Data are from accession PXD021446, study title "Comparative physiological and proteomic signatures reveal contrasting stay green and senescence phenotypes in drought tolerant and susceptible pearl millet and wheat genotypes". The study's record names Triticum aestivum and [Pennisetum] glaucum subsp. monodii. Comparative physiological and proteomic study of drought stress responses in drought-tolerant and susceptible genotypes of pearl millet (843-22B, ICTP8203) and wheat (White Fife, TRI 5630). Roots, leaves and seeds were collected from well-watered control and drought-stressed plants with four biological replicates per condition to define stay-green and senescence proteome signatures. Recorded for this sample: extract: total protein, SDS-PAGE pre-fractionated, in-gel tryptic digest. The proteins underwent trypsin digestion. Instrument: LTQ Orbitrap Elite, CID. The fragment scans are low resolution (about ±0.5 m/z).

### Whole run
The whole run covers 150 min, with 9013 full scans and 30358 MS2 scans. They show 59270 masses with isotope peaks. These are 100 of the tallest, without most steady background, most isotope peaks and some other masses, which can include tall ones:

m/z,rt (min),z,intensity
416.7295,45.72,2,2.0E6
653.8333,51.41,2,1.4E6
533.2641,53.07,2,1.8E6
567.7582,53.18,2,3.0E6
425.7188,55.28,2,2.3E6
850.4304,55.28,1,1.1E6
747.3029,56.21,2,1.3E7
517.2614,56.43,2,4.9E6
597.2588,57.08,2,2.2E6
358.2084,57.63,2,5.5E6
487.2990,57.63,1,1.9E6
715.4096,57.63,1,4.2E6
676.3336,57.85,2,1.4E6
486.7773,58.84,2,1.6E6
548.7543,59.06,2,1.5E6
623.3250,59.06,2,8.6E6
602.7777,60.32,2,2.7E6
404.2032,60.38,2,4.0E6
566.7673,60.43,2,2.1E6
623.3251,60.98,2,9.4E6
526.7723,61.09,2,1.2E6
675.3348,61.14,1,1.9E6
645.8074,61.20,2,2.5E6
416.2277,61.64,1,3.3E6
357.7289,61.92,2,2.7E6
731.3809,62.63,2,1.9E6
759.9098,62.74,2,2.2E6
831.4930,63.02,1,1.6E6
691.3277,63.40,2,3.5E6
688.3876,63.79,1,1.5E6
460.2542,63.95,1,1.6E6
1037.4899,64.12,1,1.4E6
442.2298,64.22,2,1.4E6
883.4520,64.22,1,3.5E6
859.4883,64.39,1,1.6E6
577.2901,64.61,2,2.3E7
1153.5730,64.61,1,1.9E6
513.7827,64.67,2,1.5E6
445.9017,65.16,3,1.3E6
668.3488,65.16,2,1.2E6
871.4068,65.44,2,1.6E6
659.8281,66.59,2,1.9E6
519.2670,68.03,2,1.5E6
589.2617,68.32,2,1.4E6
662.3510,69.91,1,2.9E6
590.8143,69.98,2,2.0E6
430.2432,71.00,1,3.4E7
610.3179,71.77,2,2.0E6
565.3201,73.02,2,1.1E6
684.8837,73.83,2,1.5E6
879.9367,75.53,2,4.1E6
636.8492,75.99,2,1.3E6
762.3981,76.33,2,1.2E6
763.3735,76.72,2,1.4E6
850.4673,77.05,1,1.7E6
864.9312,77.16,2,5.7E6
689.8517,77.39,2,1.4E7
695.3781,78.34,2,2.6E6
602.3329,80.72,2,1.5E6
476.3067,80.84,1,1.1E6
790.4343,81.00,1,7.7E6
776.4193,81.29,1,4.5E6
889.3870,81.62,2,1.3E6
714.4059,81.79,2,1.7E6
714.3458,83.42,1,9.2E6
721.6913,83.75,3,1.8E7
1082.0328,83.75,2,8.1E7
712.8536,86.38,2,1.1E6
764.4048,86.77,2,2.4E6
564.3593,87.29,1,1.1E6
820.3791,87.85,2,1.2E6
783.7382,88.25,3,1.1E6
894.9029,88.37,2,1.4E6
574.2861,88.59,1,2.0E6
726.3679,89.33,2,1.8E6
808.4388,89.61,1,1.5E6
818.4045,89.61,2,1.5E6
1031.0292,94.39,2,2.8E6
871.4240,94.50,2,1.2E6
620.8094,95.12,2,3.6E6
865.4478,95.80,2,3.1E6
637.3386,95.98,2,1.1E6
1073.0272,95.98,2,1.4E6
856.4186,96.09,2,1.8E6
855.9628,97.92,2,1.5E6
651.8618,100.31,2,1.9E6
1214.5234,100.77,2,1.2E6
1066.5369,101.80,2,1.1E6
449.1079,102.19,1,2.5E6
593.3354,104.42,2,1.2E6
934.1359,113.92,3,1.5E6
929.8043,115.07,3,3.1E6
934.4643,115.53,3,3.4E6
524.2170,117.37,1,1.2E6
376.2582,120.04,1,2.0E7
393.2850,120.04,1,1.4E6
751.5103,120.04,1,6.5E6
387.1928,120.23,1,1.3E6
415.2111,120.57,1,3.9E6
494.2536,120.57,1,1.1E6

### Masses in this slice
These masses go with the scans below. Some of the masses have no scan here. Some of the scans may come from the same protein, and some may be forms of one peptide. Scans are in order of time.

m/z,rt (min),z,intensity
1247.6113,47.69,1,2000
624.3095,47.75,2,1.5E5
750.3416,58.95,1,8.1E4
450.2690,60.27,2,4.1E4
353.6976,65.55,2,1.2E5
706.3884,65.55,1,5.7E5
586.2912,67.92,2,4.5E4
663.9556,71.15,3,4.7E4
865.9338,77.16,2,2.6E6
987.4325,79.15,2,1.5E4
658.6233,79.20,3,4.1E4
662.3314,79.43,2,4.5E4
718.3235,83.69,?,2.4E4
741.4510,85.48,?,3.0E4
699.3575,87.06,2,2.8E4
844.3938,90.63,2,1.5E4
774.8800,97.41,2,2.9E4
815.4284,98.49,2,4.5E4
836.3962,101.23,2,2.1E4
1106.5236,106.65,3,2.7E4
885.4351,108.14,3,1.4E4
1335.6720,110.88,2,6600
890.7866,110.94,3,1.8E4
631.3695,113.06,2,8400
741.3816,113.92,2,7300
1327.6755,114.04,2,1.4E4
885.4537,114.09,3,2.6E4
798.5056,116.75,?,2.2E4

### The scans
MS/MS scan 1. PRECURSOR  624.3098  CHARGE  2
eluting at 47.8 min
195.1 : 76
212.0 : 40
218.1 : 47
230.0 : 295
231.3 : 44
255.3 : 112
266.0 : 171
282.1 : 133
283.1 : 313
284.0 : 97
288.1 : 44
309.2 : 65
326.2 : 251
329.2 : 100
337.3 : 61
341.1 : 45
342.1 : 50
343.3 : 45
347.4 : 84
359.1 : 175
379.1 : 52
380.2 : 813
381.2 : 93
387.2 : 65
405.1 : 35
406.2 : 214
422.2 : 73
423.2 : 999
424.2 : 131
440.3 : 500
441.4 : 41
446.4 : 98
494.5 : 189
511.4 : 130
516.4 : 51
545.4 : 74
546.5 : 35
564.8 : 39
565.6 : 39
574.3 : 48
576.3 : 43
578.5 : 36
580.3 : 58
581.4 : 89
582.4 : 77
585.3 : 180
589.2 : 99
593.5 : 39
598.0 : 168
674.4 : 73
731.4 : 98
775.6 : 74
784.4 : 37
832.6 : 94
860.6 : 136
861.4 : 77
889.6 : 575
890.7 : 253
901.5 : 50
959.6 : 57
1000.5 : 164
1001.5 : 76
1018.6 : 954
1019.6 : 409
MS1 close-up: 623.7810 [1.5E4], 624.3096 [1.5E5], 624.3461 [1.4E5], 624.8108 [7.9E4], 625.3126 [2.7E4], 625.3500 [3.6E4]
Peptide call: TQEGGTEVVEAK (0.99)
Source protein: Malate dehydrogenase (LOC123070231, A0A9R1FFH2, Triticum aestivum)
What each peak is: y2 = 218.1, b2 = 230.0, y3-H2O = 329.2, y3 = 347.4, b3 = 359.1, y4 = 446.4, y5 = 545.4, y5 13C = 546.5, b6 = 574.3, y6 = 674.4, y7 = 775.6, b8-H2O = 784.4, y8 = 832.6, y9 = 889.6, y9 13C = 890.7, b9 = 901.5, y10-H2O = 1000.5, y10 = 1018.6, y10 13C = 1019.6

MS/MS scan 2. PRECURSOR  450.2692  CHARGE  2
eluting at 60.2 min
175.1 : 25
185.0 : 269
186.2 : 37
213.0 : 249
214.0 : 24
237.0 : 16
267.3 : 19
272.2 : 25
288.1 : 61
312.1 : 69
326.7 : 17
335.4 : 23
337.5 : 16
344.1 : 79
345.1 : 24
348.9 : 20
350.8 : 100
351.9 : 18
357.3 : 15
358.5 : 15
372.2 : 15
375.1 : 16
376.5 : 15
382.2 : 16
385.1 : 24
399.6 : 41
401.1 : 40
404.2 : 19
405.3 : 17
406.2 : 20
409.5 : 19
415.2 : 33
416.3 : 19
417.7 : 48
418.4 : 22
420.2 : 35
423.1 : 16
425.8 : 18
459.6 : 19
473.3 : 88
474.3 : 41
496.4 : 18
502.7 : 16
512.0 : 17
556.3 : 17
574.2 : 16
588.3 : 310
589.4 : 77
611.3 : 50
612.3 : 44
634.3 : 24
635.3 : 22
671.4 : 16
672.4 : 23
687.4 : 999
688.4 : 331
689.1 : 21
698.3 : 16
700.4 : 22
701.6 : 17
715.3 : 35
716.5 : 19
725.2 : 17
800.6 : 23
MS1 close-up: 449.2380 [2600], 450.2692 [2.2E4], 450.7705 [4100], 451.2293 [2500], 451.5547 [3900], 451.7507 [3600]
Peptide call: VIVDGQLR (0.99)
Source protein: Carbohydrate-binding-like fold protein (CFC21_047209, A0A9R1K0Q3, Triticum aestivum)
What each peak is: y1 = 175.1, a2 = 185.0, b2 = 213.0, y2 = 288.1, b3 = 312.1, y4 = 473.3, y5 = 588.3, y5 13C = 589.4, y6 = 687.4, y6 13C = 688.4

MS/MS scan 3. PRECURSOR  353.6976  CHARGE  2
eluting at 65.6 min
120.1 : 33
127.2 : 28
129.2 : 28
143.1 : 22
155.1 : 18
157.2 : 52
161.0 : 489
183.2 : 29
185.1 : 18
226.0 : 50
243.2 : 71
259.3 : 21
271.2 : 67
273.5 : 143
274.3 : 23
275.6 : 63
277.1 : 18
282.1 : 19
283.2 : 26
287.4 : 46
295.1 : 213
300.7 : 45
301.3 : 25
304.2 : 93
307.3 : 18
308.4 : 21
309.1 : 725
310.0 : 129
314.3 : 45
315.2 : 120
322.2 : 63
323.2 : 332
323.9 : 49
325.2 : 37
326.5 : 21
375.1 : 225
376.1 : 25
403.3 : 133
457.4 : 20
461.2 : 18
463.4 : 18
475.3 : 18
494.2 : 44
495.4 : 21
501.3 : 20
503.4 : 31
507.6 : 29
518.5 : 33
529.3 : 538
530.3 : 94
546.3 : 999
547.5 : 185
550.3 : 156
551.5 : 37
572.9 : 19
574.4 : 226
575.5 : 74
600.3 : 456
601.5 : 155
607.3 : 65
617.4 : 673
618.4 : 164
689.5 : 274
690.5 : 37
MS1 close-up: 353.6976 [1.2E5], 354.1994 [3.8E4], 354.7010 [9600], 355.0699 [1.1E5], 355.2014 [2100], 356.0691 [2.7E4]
Peptide call: VGFAK[Carbamyl]AA (0.90)
Source protein: Aspartic proteinase (LOC123183165, A0A3B6A2J7, Triticum aestivum)
What each peak is: immonium F = 120.1, a2 = 129.2, y2-H2O = 143.1, b2 = 157.2, y2 = 161.0, b3 = 304.2, b6++ = 309.1, y3-NH3 = 315.2, b4 = 375.1, b4 13C = 376.1, y4 = 403.3, b5-NH3 = 529.3, b5-NH3 13C = 530.3, b5 = 546.3, b5 13C = 547.5, y5 = 550.3, b6-NH3 = 600.3, b6-NH3 13C = 601.5, y6 = 607.3, b6 = 617.4, b6 13C = 618.4

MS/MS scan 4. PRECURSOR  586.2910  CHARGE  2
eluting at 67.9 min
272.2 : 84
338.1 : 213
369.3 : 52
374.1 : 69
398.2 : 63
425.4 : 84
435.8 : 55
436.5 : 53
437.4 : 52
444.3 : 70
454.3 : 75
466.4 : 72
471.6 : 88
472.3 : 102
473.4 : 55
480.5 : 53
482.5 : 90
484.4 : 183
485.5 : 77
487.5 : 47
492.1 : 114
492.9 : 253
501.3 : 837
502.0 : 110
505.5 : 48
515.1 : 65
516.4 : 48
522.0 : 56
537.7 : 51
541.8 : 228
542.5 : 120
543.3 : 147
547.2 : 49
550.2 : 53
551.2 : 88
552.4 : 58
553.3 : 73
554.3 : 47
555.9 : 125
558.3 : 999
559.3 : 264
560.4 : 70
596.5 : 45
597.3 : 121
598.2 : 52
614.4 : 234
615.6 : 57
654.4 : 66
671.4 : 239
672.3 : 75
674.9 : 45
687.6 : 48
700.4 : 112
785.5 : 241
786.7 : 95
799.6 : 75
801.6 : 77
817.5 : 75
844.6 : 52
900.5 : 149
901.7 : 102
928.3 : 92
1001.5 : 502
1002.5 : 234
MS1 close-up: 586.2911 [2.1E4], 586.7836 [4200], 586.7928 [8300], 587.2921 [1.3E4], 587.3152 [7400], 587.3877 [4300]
Peptide call: AVTDNLGYYR (0.99)
Source protein: Carbohydrate-binding-like fold protein (CFC21_047209, A0A9R1K0Q3, Triticum aestivum)
What each peak is: b3 = 272.2, y2 = 338.1, b4-H2O = 369.3, y3 or b5 = 501.3, y9-H2O++ = 541.8, y4 = 558.3, y4 13C = 559.3, b6-NH3 = 597.3, b6-NH3 13C = 598.2, b6 = 614.4, b6 13C = 615.6, y5 or b7 = 671.4, y6 = 785.5, y6 13C = 786.7, b8-NH3 = 817.5, y7 = 900.5, y7 13C = 901.7, y8 = 1001.5, y8 13C = 1002.5

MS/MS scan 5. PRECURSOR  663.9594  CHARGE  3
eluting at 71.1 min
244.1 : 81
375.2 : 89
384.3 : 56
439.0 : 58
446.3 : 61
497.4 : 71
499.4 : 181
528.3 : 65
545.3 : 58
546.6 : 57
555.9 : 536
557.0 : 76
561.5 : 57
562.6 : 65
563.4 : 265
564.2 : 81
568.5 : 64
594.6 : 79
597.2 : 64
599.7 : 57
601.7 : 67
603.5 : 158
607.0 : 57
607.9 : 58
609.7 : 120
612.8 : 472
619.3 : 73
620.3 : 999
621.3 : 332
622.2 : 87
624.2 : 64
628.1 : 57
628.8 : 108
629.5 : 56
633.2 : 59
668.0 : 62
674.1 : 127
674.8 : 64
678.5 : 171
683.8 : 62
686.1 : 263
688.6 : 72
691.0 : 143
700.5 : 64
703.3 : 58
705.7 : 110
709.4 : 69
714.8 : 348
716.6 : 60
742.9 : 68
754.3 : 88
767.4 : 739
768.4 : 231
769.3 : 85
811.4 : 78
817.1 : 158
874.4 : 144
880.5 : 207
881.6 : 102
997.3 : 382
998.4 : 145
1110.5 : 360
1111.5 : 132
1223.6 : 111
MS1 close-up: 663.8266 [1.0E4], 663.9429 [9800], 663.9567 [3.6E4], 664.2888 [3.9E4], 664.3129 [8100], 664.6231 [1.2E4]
Peptide call: HADDEGEGGEIIFGGM[Oxidation]DPK (0.90)
Source protein: Aspartic proteinase (LOC123183165, A0A3B6A2J7, Triticum aestivum)
What each peak is: y2 = 244.1, y7++ = 384.3, y9++ = 497.4, b10++ = 499.4, y5-H2O = 545.3, b11++ = 555.9, y5 = 563.4, y5 13C = 564.2, b12-H2O++ = 603.5, y6 = 620.3, y6 13C = 621.3, b13++ = 686.1, b14++ = 714.8, b15++ = 742.9, b7 = 754.3, y7 = 767.4, y7 13C = 768.4, b8 = 811.4, y8 = 880.5, y8 13C = 881.6, b10 = 997.3, b10 13C = 998.4, b11 = 1110.5, b11 13C = 1111.5, b12 = 1223.6

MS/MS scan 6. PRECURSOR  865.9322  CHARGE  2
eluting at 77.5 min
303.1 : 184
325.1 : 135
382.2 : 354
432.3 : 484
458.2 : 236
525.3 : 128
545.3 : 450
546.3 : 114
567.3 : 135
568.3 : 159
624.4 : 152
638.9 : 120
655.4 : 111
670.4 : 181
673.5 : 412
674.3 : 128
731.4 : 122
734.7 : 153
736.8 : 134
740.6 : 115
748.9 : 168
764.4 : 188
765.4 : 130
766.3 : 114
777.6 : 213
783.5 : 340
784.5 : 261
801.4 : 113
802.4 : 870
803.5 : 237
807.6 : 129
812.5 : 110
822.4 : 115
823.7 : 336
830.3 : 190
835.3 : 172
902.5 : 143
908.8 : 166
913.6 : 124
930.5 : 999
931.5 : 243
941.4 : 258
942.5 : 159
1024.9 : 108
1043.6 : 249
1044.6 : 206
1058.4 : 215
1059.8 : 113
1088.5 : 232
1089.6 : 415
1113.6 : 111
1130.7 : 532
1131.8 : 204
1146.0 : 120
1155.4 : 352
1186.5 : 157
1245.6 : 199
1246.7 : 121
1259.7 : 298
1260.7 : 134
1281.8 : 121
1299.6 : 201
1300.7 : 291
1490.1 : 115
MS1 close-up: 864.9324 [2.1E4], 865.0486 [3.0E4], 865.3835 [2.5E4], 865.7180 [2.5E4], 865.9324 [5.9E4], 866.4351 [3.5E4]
Peptide call: AGLTEESLQEQIEQR (0.99)
Source protein: cysteine--tRNA ligase (LOC123098747, A0A3B6JNP9, Triticum aestivum)
What each peak is: y2 = 303.1, b4-H2O = 325.1, y3 = 432.3, y4 = 545.3, y4 13C = 546.3, y5-H2O = 655.4, b7-H2O = 670.4, y5 = 673.5, y5 13C = 674.3, b8-H2O = 783.5, b8 = 801.4, y6 = 802.4, y6 13C = 803.5, y7 = 930.5, y7 13C = 931.5, y8 = 1043.6, y8 13C = 1044.6, y9-NH3 = 1113.6, y9 = 1130.7, y9 13C = 1131.8, b11 = 1186.5, y10 = 1259.7, y10 13C = 1260.7, b12 = 1299.6

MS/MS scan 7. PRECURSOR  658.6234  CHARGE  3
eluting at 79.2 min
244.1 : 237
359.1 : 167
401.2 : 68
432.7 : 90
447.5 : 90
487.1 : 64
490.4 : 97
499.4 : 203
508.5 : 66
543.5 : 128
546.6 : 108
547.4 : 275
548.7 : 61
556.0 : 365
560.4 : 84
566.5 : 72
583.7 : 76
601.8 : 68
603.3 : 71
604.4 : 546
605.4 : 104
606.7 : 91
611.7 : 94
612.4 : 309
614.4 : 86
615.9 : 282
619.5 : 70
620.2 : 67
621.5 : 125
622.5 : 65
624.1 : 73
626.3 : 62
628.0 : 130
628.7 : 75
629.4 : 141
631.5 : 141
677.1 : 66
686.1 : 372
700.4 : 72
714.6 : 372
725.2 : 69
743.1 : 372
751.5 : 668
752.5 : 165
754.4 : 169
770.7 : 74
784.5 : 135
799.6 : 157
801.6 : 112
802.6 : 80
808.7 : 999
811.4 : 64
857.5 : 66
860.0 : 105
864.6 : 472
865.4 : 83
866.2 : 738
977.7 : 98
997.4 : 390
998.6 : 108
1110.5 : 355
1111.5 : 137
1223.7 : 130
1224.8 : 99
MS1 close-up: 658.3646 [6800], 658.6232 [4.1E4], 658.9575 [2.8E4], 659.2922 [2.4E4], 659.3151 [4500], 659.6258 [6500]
Against scan 5, this peptide measures about 16.01 Da lighter. Recurring here: that scan's b10++, b11, b11++, b12, b13++, b14++, b15++ and y2. Moved by the same mass: scan 5's y5 to 547.4, y6 to 604.4, y7 to 751.5, y8 to 864.6.
Peptide call: HADDEGEGGEIIFGGMDPK (0.99)
Source protein: Aspartic proteinase (LOC123183165, A0A3B6A2J7, Triticum aestivum)
What each peak is: y2 = 244.1, y4 = 490.4, b10++ = 499.4, y5 = 547.4, b11++ = 556.0, b12-H2O++ = 603.3, y6 = 604.4, y6 13C = 605.4, b12++ = 612.4, b13-H2O++ = 677.1, b13++ = 686.1, b14++ = 714.6, b15++ = 743.1, y7 = 751.5, y7 13C = 752.5, b7 = 754.4, b16-H2O++ = 799.6, b16++ = 808.7, b8 = 811.4, y8 = 864.6, y8 13C = 865.4, b17++ = 866.2, y9 = 977.7, b10 = 997.4, b10 13C = 998.6, b11 = 1110.5, b11 13C = 1111.5, b12 = 1223.7, b12 13C = 1224.8

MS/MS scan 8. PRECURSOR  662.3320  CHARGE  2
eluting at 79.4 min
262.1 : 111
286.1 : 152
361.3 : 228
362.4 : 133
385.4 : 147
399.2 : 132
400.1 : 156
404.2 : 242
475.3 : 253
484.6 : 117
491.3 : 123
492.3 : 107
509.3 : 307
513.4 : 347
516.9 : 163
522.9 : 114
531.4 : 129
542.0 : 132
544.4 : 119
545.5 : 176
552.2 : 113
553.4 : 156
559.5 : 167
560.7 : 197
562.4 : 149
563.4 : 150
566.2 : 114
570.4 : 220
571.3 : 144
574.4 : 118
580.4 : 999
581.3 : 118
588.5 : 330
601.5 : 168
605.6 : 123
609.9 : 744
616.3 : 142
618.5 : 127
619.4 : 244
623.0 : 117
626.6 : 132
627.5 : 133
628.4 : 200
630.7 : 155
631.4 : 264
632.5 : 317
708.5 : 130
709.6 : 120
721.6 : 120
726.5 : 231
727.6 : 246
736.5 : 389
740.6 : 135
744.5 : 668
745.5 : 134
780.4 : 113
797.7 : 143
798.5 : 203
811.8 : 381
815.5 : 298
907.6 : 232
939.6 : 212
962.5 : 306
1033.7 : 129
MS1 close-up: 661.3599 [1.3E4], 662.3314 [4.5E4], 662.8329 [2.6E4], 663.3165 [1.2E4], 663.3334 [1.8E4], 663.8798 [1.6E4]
Peptide call: SSIEK[Carbamyl]GVAFANAS (0.90)
Source protein: Malate dehydrogenase (LOC123070231, A0A9R1FFH2, Triticum aestivum)
What each peak is: y5-H2O = 491.3, y5 = 509.3, y6-H2O = 562.4, y6-NH3 = 563.4, b5-H2O = 570.4, y6 = 580.4, y6 13C = 581.3, b5 = 588.5, b12++ or y12-H2O++ = 609.9, b6-H2O = 627.5, b7-H2O = 726.5, y8 = 736.5, b7 = 744.5, b7 13C = 745.5, b8-NH3 = 798.5, b8 = 815.5, y9 = 907.6, b9 = 962.5, b10 = 1033.7

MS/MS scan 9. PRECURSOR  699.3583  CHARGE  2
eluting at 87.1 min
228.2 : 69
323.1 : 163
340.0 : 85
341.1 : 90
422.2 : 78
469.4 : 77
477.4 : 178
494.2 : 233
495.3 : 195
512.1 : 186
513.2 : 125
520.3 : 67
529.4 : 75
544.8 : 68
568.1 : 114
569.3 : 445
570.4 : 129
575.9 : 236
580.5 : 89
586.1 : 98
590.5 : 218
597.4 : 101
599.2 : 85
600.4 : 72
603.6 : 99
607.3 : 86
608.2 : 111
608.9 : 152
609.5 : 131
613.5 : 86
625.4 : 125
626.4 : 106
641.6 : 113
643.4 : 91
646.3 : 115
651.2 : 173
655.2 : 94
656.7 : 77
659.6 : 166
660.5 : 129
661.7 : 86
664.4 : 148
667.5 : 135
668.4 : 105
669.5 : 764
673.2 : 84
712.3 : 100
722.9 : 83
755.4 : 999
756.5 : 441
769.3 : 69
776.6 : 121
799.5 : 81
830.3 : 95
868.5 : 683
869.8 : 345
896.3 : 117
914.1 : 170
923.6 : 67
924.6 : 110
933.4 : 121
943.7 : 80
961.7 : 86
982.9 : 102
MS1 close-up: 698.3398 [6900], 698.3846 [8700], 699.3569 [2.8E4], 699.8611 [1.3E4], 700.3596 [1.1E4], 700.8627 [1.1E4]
Peptide call: no confident match

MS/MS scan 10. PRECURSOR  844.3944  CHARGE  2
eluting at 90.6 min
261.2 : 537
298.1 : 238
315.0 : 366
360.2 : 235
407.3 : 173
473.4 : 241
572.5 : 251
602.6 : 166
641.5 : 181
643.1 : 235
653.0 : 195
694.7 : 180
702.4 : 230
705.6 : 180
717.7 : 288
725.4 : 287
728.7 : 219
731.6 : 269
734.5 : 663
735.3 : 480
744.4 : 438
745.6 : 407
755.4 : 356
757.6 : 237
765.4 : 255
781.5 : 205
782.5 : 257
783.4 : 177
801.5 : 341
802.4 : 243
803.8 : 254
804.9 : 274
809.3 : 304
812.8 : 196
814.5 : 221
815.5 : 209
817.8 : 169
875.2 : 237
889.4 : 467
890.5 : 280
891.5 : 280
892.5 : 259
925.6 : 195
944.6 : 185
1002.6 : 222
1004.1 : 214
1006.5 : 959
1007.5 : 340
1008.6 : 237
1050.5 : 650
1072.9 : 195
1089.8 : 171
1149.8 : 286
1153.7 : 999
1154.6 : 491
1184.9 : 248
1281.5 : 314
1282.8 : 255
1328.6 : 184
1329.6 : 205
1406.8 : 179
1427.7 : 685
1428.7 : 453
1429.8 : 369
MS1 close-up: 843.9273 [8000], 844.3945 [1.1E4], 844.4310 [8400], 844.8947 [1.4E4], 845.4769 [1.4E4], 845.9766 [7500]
Peptide call: GYWQFDM[Oxidation]GDVLVGGK (0.99)
Source protein: Aspartic proteinase (LOC123183165, A0A3B6A2J7, Triticum aestivum)
What each peak is: y3 = 261.2, y4 = 360.2, y5 = 473.4, y6 = 572.5, y12++ = 641.5, y13++ = 734.5, y8 = 744.4, y9 = 891.5, y10 = 1006.5, y10 13C = 1007.5, y11 = 1153.7, y11 13C = 1154.6, y12 = 1281.5, b11 = 1328.6, b12 = 1427.7, b12 13C = 1428.7

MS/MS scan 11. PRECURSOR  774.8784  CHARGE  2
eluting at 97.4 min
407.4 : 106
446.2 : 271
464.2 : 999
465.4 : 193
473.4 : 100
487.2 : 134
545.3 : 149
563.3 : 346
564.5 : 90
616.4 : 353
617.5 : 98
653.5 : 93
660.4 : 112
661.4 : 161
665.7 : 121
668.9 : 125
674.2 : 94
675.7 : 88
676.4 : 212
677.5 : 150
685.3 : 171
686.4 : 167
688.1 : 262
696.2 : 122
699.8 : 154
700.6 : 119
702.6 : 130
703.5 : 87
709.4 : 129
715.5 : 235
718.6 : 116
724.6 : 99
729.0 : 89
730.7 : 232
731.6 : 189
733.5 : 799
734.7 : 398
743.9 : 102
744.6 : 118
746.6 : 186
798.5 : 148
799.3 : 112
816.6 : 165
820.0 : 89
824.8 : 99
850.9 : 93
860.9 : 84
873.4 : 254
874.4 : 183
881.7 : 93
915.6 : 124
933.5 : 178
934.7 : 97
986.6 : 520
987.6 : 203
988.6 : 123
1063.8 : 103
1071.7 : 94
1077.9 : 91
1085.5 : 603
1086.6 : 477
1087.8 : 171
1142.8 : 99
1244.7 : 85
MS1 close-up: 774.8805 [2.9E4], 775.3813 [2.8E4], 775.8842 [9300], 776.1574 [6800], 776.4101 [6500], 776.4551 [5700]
Peptide call: [Acetyl]-ANMQESLGLVGTMR (0.99)
Source protein: Guanine nucleotide-binding protein subunit beta-like protein A (A0A3B5Y5J8, Triticum aestivum)
What each peak is: y3 = 407.4, y4 = 464.2, y4 13C = 465.4, b4 = 487.2, y5 = 563.3, y5 13C = 564.5, b5 = 616.4, b5 13C = 617.5, y12++ = 661.4, y6 = 676.4, b6-H2O = 685.3, y7-H2O = 715.5, y13++ = 718.6, y7 = 733.5, b7-H2O = 798.5, b8 = 873.4, b8 13C = 874.4, y9-H2O = 915.6, y9 = 933.5, b9 = 986.6, b9 13C = 987.6, b10 = 1085.5, b10 13C = 1086.6

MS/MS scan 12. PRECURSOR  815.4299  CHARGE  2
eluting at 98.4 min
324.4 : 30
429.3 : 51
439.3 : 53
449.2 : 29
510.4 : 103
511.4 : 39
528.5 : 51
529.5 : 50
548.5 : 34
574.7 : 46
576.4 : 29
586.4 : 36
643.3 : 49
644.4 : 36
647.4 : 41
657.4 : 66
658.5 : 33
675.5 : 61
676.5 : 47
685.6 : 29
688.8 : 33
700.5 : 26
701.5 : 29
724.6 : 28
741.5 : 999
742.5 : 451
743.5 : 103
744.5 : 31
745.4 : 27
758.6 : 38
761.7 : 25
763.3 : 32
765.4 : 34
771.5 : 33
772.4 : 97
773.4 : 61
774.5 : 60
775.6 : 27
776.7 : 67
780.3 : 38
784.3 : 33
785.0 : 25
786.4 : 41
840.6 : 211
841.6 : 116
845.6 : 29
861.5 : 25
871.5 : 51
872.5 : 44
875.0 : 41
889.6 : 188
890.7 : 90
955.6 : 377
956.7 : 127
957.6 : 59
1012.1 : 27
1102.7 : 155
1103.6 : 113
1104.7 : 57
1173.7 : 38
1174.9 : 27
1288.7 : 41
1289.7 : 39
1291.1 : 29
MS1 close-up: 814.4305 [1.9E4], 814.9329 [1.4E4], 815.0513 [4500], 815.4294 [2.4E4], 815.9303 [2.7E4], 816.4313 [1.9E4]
Peptide call: ELVDAFDVPDQIIR (0.99)
Source protein: Acyl-coenzyme A oxidase (LOC123154854, A0A3B6RA75, Triticum aestivum)
What each peak is: b3-H2O = 324.4, a4 = 429.3, b4-H2O = 439.3, b5-H2O = 510.4, b5-H2O 13C = 511.4, b5 = 528.5, y4 = 529.5, a6 = 647.4, b6-H2O = 657.4, b6 = 675.5, y6-NH3 = 724.6, y6 = 741.5, y6 13C = 742.5, b7-H2O = 772.4, b7-H2O 13C = 773.4, y7 = 840.6, y7 13C = 841.6, a8 = 861.5, b8-H2O = 871.5, b8 = 889.6, b8 13C = 890.7, y8 = 955.6, y8 13C = 956.7, y9 = 1102.7, y9 13C = 1103.6, y10 = 1173.7, y10 13C = 1174.9, y11 = 1288.7, y11 13C = 1289.7

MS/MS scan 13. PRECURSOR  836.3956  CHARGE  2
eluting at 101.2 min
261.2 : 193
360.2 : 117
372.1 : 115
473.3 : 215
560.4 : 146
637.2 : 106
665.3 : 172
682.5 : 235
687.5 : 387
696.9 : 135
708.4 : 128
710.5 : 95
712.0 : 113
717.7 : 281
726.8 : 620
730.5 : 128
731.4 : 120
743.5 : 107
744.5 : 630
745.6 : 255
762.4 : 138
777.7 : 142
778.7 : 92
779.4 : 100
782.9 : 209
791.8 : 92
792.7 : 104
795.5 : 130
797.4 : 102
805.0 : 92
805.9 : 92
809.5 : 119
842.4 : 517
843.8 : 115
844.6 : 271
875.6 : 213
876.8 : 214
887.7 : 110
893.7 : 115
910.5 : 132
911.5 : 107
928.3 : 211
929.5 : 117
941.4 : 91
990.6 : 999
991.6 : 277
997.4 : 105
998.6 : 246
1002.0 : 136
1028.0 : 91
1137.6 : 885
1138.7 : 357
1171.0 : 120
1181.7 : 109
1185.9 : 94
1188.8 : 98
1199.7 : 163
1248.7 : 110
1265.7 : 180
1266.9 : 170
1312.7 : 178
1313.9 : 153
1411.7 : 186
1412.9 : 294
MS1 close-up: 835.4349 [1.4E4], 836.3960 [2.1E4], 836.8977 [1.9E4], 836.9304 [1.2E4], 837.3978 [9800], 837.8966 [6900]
Compared with scan 10, this peptide measures about 16.00 Da lighter. Shared peaks include scan 10's y3, y4, y5 and y8. Moved by the same mass: scan 10's b11 to 1312.7, b12 to 1411.7, y9 to 875.6, y10 to 990.6, y11 to 1137.6.
Peptide call: GYWQFDMGDVLVGGK (0.99)
Source protein: Aspartic proteinase (LOC123183165, A0A3B6A2J7, Triticum aestivum)
What each peak is: y3 = 261.2, y4 = 360.2, y5 = 473.3, b5-NH3 = 665.3, b5 = 682.5, y7 = 687.5, y13++ = 726.8, y8 = 744.5, y8 13C = 745.6, b6-H2O = 779.4, b6 = 797.4, y9 = 875.6, b7-H2O = 910.5, b7 = 928.3, b7 13C = 929.5, y10 = 990.6, y10 13C = 991.6, y11 = 1137.6, y11 13C = 1138.7, b10 = 1199.7, y12 = 1265.7, b11 = 1312.7, b11 13C = 1313.9, b12 = 1411.7

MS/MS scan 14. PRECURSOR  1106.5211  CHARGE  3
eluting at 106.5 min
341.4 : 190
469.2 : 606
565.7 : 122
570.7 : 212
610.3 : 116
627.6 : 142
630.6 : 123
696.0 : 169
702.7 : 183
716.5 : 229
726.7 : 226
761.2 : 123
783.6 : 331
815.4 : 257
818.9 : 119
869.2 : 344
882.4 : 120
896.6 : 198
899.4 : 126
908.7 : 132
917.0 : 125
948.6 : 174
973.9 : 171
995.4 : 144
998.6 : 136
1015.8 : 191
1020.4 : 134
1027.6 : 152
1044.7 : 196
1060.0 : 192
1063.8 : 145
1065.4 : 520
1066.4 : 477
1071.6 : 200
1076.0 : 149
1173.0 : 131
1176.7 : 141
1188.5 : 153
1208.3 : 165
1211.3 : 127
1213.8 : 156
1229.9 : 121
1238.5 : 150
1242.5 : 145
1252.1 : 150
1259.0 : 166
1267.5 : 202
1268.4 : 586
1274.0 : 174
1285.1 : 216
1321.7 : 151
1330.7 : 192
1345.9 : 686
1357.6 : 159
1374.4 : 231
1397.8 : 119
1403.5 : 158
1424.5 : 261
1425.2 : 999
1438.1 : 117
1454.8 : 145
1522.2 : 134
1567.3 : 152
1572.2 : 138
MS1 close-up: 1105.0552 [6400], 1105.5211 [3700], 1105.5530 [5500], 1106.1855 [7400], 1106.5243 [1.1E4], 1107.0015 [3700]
Peptide call: SEEEGDIVSLKN[Deamidated]YM[Oxidation]NAQYFGEIGVGTPPQK (0.35); or SEEEGDIVSLKNYM[Oxidation]N[Deamidated]AQYFGEIGVGTPPQK (0.30)
Source protein: Aspartic proteinase (LOC123183165, A0A3B6A2J7, Triticum aestivum), if the peptide is right
What each peak is, taking the likeliest candidate: y4 = 469.2, y5 = 570.7, y6 = 627.6, y7 = 726.7, y14++ = 761.2, y8 = 783.6, y9 = 896.6, b16++ = 899.4, y12 = 1229.9, b22++ = 1268.4, b24++ = 1345.9, b26++ = 1425.2, b28++ = 1522.2

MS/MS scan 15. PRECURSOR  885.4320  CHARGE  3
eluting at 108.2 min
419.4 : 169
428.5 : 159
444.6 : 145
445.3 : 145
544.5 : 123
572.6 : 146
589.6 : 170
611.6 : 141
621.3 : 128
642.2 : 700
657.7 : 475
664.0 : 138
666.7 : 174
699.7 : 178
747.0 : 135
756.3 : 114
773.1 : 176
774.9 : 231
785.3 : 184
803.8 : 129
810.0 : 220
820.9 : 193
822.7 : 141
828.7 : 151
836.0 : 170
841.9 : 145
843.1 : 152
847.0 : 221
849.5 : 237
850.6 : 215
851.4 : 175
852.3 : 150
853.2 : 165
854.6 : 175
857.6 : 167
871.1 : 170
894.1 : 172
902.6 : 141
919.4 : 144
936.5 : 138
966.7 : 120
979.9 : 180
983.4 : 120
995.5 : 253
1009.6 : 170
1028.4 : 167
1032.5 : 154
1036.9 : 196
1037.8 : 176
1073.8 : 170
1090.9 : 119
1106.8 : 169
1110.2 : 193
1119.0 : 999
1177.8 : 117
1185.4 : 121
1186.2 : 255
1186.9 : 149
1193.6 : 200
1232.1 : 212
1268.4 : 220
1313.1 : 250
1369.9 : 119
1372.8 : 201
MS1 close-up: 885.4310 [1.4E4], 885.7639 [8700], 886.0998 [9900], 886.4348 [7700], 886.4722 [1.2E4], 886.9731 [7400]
Peptide call: GILPEGVEGYELDPDGGFQVYFPR (0.70)
Source protein: DUF538 domain-containing protein (CFC21_011475, A0A9R1DMT8, Triticum aestivum), if the peptide is right
What each peak is: y3 = 419.4, y11++ = 642.2, y12++ = 699.7, y13++ = 756.3, b20++ = 1036.9, b21++ = 1119.0, y10 = 1185.4, y21++ = 1186.2, b13 = 1372.8

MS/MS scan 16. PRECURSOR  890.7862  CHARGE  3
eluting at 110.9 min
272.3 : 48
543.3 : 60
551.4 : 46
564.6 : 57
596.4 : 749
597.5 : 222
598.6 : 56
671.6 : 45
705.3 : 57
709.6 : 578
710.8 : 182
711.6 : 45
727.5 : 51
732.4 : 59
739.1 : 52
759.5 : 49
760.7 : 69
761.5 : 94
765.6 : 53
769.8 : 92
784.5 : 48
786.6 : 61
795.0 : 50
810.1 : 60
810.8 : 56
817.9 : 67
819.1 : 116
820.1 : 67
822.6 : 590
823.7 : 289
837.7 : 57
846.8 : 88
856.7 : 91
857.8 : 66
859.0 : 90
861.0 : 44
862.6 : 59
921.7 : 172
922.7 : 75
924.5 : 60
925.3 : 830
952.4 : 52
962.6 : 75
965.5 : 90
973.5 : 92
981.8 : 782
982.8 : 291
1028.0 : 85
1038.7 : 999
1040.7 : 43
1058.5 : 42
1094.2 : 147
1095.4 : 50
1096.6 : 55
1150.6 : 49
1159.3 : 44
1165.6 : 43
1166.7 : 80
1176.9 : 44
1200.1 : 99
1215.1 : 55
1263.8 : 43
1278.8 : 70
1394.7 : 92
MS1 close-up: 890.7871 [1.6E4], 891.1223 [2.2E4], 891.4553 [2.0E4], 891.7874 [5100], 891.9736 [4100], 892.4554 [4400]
Peptide call: GFM[Oxidation]ADDQLAEALDGADLVIIPAGVPR (0.90)
Source protein: Malate dehydrogenase (LOC123070231, A0A9R1FFH2, Triticum aestivum)
What each peak is: y2 = 272.3, y6 = 596.4, y6 13C = 597.5, y7 = 709.6, y7 13C = 710.8, b15++ = 761.5, b16++ = 819.1, y8 = 822.6, y8 13C = 823.7, y9 = 921.7, y9 13C = 922.7, b18++ = 925.3, b9 = 965.5, b19++ = 981.8, b23++ = 1150.6, b11 = 1165.6, b24++ = 1200.1, b12 = 1278.8

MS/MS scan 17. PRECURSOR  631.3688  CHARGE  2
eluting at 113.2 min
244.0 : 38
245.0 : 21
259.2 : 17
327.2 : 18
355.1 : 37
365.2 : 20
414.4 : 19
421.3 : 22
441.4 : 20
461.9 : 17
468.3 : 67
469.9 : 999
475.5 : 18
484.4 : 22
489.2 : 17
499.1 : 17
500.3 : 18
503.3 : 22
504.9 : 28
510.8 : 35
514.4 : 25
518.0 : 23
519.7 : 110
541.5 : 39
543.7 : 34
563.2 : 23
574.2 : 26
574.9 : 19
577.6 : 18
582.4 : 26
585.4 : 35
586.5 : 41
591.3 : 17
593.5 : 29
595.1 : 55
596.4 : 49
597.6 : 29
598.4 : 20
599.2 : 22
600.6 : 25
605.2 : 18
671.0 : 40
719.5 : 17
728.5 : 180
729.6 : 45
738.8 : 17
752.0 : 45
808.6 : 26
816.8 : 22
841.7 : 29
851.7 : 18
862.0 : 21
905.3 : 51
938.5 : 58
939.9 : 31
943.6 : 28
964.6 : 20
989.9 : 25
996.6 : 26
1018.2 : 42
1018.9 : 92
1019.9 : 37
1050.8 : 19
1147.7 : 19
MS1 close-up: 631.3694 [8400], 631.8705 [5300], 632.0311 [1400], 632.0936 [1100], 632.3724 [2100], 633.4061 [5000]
Peptide call: [Gln->pyro-Glu]-QLVPLGQWLPK (0.99)
Source protein: Uncharacterized protein (LOC123137002, A0A3B6PKM9, Triticum aestivum)
What each peak is: y2 = 244.0, b4 = 421.3, y8++ = 469.9, y9++ = 519.7, b6-NH3 = 574.2, b6 = 591.3, y6 = 728.5, y6 13C = 729.6, y8 = 938.5, b9 = 1018.9, b9 13C = 1019.9

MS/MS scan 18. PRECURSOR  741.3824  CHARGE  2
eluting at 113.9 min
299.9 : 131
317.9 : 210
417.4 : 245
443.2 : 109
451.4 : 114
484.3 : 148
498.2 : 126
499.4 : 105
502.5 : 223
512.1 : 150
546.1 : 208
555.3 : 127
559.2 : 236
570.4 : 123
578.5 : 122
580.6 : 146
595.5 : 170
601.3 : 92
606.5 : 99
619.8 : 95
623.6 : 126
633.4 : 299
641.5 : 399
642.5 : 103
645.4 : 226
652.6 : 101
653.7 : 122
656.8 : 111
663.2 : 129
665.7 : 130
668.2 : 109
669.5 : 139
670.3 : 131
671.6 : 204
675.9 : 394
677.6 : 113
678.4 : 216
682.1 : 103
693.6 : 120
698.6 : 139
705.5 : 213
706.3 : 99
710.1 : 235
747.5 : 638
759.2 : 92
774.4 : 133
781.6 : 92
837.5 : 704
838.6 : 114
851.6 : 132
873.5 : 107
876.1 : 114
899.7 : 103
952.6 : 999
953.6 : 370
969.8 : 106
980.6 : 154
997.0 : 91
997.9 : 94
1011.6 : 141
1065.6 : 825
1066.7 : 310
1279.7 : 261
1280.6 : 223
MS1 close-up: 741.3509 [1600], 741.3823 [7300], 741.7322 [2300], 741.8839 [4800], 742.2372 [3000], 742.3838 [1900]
Peptide call: TTDVLDGFMELLK (0.99)
Source protein: cysteine--tRNA ligase (LOC123098747, A0A3B6JNP9, Triticum aestivum)
What each peak is: b4 = 417.4, y4-H2O = 484.3, y4 = 502.5, y5 = 633.4, b6 = 645.4, y7 = 837.5, y7 13C = 838.6, y8 = 952.6, y8 13C = 953.6, b9 = 980.6, y9 = 1065.6, y9 13C = 1066.7, y11 = 1279.7, y11 13C = 1280.6

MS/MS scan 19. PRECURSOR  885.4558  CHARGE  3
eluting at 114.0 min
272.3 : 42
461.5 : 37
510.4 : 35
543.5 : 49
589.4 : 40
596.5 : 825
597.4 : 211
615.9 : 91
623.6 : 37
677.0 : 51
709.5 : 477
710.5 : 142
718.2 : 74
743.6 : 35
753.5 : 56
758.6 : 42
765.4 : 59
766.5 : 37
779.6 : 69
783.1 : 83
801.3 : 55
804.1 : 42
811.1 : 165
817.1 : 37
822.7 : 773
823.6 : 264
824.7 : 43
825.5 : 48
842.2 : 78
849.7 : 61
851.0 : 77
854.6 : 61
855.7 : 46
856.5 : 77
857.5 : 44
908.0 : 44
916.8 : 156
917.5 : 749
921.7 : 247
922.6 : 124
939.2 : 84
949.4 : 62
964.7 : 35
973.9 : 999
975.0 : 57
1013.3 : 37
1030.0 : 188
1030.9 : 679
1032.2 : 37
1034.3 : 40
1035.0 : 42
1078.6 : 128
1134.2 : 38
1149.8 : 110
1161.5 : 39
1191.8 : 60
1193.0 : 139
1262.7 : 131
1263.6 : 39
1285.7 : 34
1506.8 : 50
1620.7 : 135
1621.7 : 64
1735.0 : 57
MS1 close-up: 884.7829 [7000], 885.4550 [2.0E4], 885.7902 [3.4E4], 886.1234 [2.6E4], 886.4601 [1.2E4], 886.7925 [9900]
Compared with scan 16, this peptide measures about 15.99 Da lighter. The peaks in common include that scan's y2, y6, y7, y8 and y9. Shifted by that mass, divided by the ion's charge: that scan's b9 to 949.4, b12 to 1262.7, b16++ to 811.1, b19++ to 973.9.
Peptide call: GFMADDQLAEALDGADLVIIPAGVPR (0.90)
Source protein: Malate dehydrogenase (LOC123070231, A0A9R1FFH2, Triticum aestivum)
What each peak is: y2 = 272.3, y9++ = 461.5, y6 = 596.5, y6 13C = 597.4, y7 = 709.5, y7 13C = 710.5, b7 = 765.4, b7 13C = 766.5, b16++ = 811.1, y8 = 822.7, y8 13C = 823.6, b18-H2O++ = 908.0, b18++ = 916.8, y9 = 921.7, y9 13C = 922.6, b9 = 949.4, b19-H2O++ = 964.7, b19++ = 973.9, b20++ = 1030.0, b10 = 1078.6, y11 = 1149.8, b12 = 1262.7, b12 13C = 1263.6, b16 = 1620.7, b16 13C = 1621.7

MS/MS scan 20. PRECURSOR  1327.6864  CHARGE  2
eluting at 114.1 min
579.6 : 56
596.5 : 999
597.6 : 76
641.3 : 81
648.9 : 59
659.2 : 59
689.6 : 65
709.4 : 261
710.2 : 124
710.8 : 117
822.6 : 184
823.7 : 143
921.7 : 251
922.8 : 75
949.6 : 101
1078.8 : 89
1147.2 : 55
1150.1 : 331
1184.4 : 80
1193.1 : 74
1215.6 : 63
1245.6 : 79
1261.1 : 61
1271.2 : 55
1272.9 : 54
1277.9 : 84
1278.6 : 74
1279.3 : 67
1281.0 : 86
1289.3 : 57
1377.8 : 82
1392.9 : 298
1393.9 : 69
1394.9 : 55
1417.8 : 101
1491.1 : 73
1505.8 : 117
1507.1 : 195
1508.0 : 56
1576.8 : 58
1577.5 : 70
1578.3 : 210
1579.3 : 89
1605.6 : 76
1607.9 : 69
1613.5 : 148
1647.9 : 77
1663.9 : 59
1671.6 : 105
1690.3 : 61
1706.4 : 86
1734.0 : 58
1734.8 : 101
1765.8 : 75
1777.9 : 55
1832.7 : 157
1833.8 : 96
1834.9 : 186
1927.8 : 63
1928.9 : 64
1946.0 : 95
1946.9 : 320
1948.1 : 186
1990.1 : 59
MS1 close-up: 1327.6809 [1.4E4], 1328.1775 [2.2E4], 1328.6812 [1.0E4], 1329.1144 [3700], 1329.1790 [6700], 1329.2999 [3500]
Same neutral mass as scan 19, in a different charge state and at about the same time. Shared peaks include scan 19's b9, y6, y7, y8, y9 and y11.
Peptide call: GFMADDQLAEALDGADLVIIPAGVPR (0.90)
Source protein: Malate dehydrogenase (LOC123070231, A0A9R1FFH2, Triticum aestivum)
What each peak is: y6-NH3 = 579.6, y6 = 596.5, y6 13C = 597.6, y7 = 709.4, y8 = 822.6, y9 = 921.7, y9 13C = 922.8, b9 = 949.6, y11 = 1150.1, b12-NH3 = 1245.6, y13 = 1277.9, b13 = 1377.8, y14 = 1392.9, y14 13C = 1393.9, b14-NH3 = 1417.8, b15 = 1505.8, y16 = 1576.8, b17 = 1734.0, b18 = 1832.7, b18 13C = 1833.8, b19-H2O = 1927.8, b19 = 1946.0

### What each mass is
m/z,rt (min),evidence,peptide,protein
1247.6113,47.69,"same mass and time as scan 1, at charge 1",TQEGGTEVVEAK,Malate dehydrogenase (A0A9R1FFH2)
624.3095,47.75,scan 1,TQEGGTEVVEAK,Malate dehydrogenase (A0A9R1FFH2)
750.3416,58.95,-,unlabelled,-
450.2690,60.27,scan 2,VIVDGQLR,Carbohydrate-binding-like fold protein (A0A9R1K0Q3)
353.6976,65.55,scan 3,VGFAK[Carbamyl]AA,Aspartic proteinase (A0A3B6A2J7)
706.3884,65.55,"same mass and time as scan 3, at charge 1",VGFAK[Carbamyl]AA,Aspartic proteinase (A0A3B6A2J7)
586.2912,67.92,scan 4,AVTDNLGYYR,Carbohydrate-binding-like fold protein (A0A9R1K0Q3)
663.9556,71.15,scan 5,HADDEGEGGEIIFGGM[Oxidation]DPK,Aspartic proteinase (A0A3B6A2J7)
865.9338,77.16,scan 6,AGLTEESLQEQIEQR,cysteine--tRNA ligase (A0A3B6JNP9)
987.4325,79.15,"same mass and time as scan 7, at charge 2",HADDEGEGGEIIFGGMDPK,Aspartic proteinase (A0A3B6A2J7)
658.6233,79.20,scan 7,HADDEGEGGEIIFGGMDPK,Aspartic proteinase (A0A3B6A2J7)
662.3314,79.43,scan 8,SSIEK[Carbamyl]GVAFANAS,Malate dehydrogenase (A0A9R1FFH2)
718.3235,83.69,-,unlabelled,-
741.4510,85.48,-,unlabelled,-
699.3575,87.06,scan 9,unlabelled,-
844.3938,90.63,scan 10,GYWQFDM[Oxidation]GDVLVGGK,Aspartic proteinase (A0A3B6A2J7)
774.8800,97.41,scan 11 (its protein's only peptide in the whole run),[Acetyl]-ANMQESLGLVGTMR,Guanine nucleotide-binding protein subunit beta-like protein A (A0A3B5Y5J8) (rests on one peptide)
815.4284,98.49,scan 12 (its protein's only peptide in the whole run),ELVDAFDVPDQIIR,Acyl-coenzyme A oxidase (A0A3B6RA75) (rests on one peptide)
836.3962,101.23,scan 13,GYWQFDMGDVLVGGK,Aspartic proteinase (A0A3B6A2J7)
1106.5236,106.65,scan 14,SEEEGDIVSLKN[Deamidated]YM[Oxidation]NAQYFGEIGVGTPPQK (only a guess),"Aspartic proteinase (A0A3B6A2J7), if the peptide is right"
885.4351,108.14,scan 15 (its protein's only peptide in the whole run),GILPEGVEGYELDPDGGFQVYFPR (uncertain),"DUF538 domain-containing protein (A0A9R1DMT8), if the peptide is right (rests on one peptide)"
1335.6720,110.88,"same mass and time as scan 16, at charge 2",GFM[Oxidation]ADDQLAEALDGADLVIIPAGVPR,Malate dehydrogenase (A0A9R1FFH2)
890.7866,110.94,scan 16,GFM[Oxidation]ADDQLAEALDGADLVIIPAGVPR,Malate dehydrogenase (A0A9R1FFH2)
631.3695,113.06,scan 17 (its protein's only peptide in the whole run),[Gln->pyro-Glu]-QLVPLGQWLPK,Uncharacterized protein (A0A3B6PKM9) (rests on one peptide)
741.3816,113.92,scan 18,TTDVLDGFMELLK,cysteine--tRNA ligase (A0A3B6JNP9)
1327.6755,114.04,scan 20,GFMADDQLAEALDGADLVIIPAGVPR,Malate dehydrogenase (A0A9R1FFH2)
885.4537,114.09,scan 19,GFMADDQLAEALDGADLVIIPAGVPR,Malate dehydrogenase (A0A9R1FFH2)
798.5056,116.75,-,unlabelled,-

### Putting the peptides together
- Scans 1, 8, 16, 19 and 20: 3 peptides of Malate dehydrogenase (LOC123070231, A0A9R1FFH2, Triticum aestivum). These scans cover residues 81-106, 233-244 and 328-340 of its 340 residues.
- Scans 2 and 4: 2 peptides of Carbohydrate-binding-like fold protein (CFC21_047209, A0A9R1K0Q3, Triticum aestivum). These scans cover residues 341-358 of its 1192 residues.
- Scans 3, 5, 7, 10 and 13: 3 peptides of Aspartic proteinase (LOC123183165, A0A3B6A2J7, Triticum aestivum). These scans cover residues 236-254, 269-283 and 510-516 of its 516 residues. Scan 14 may belong here too.
- Scans 6 and 18: 2 peptides of cysteine--tRNA ligase (LOC123098747, A0A3B6JNP9, Triticum aestivum). These scans cover residues 412-424 and 508-522 of its 563 residues.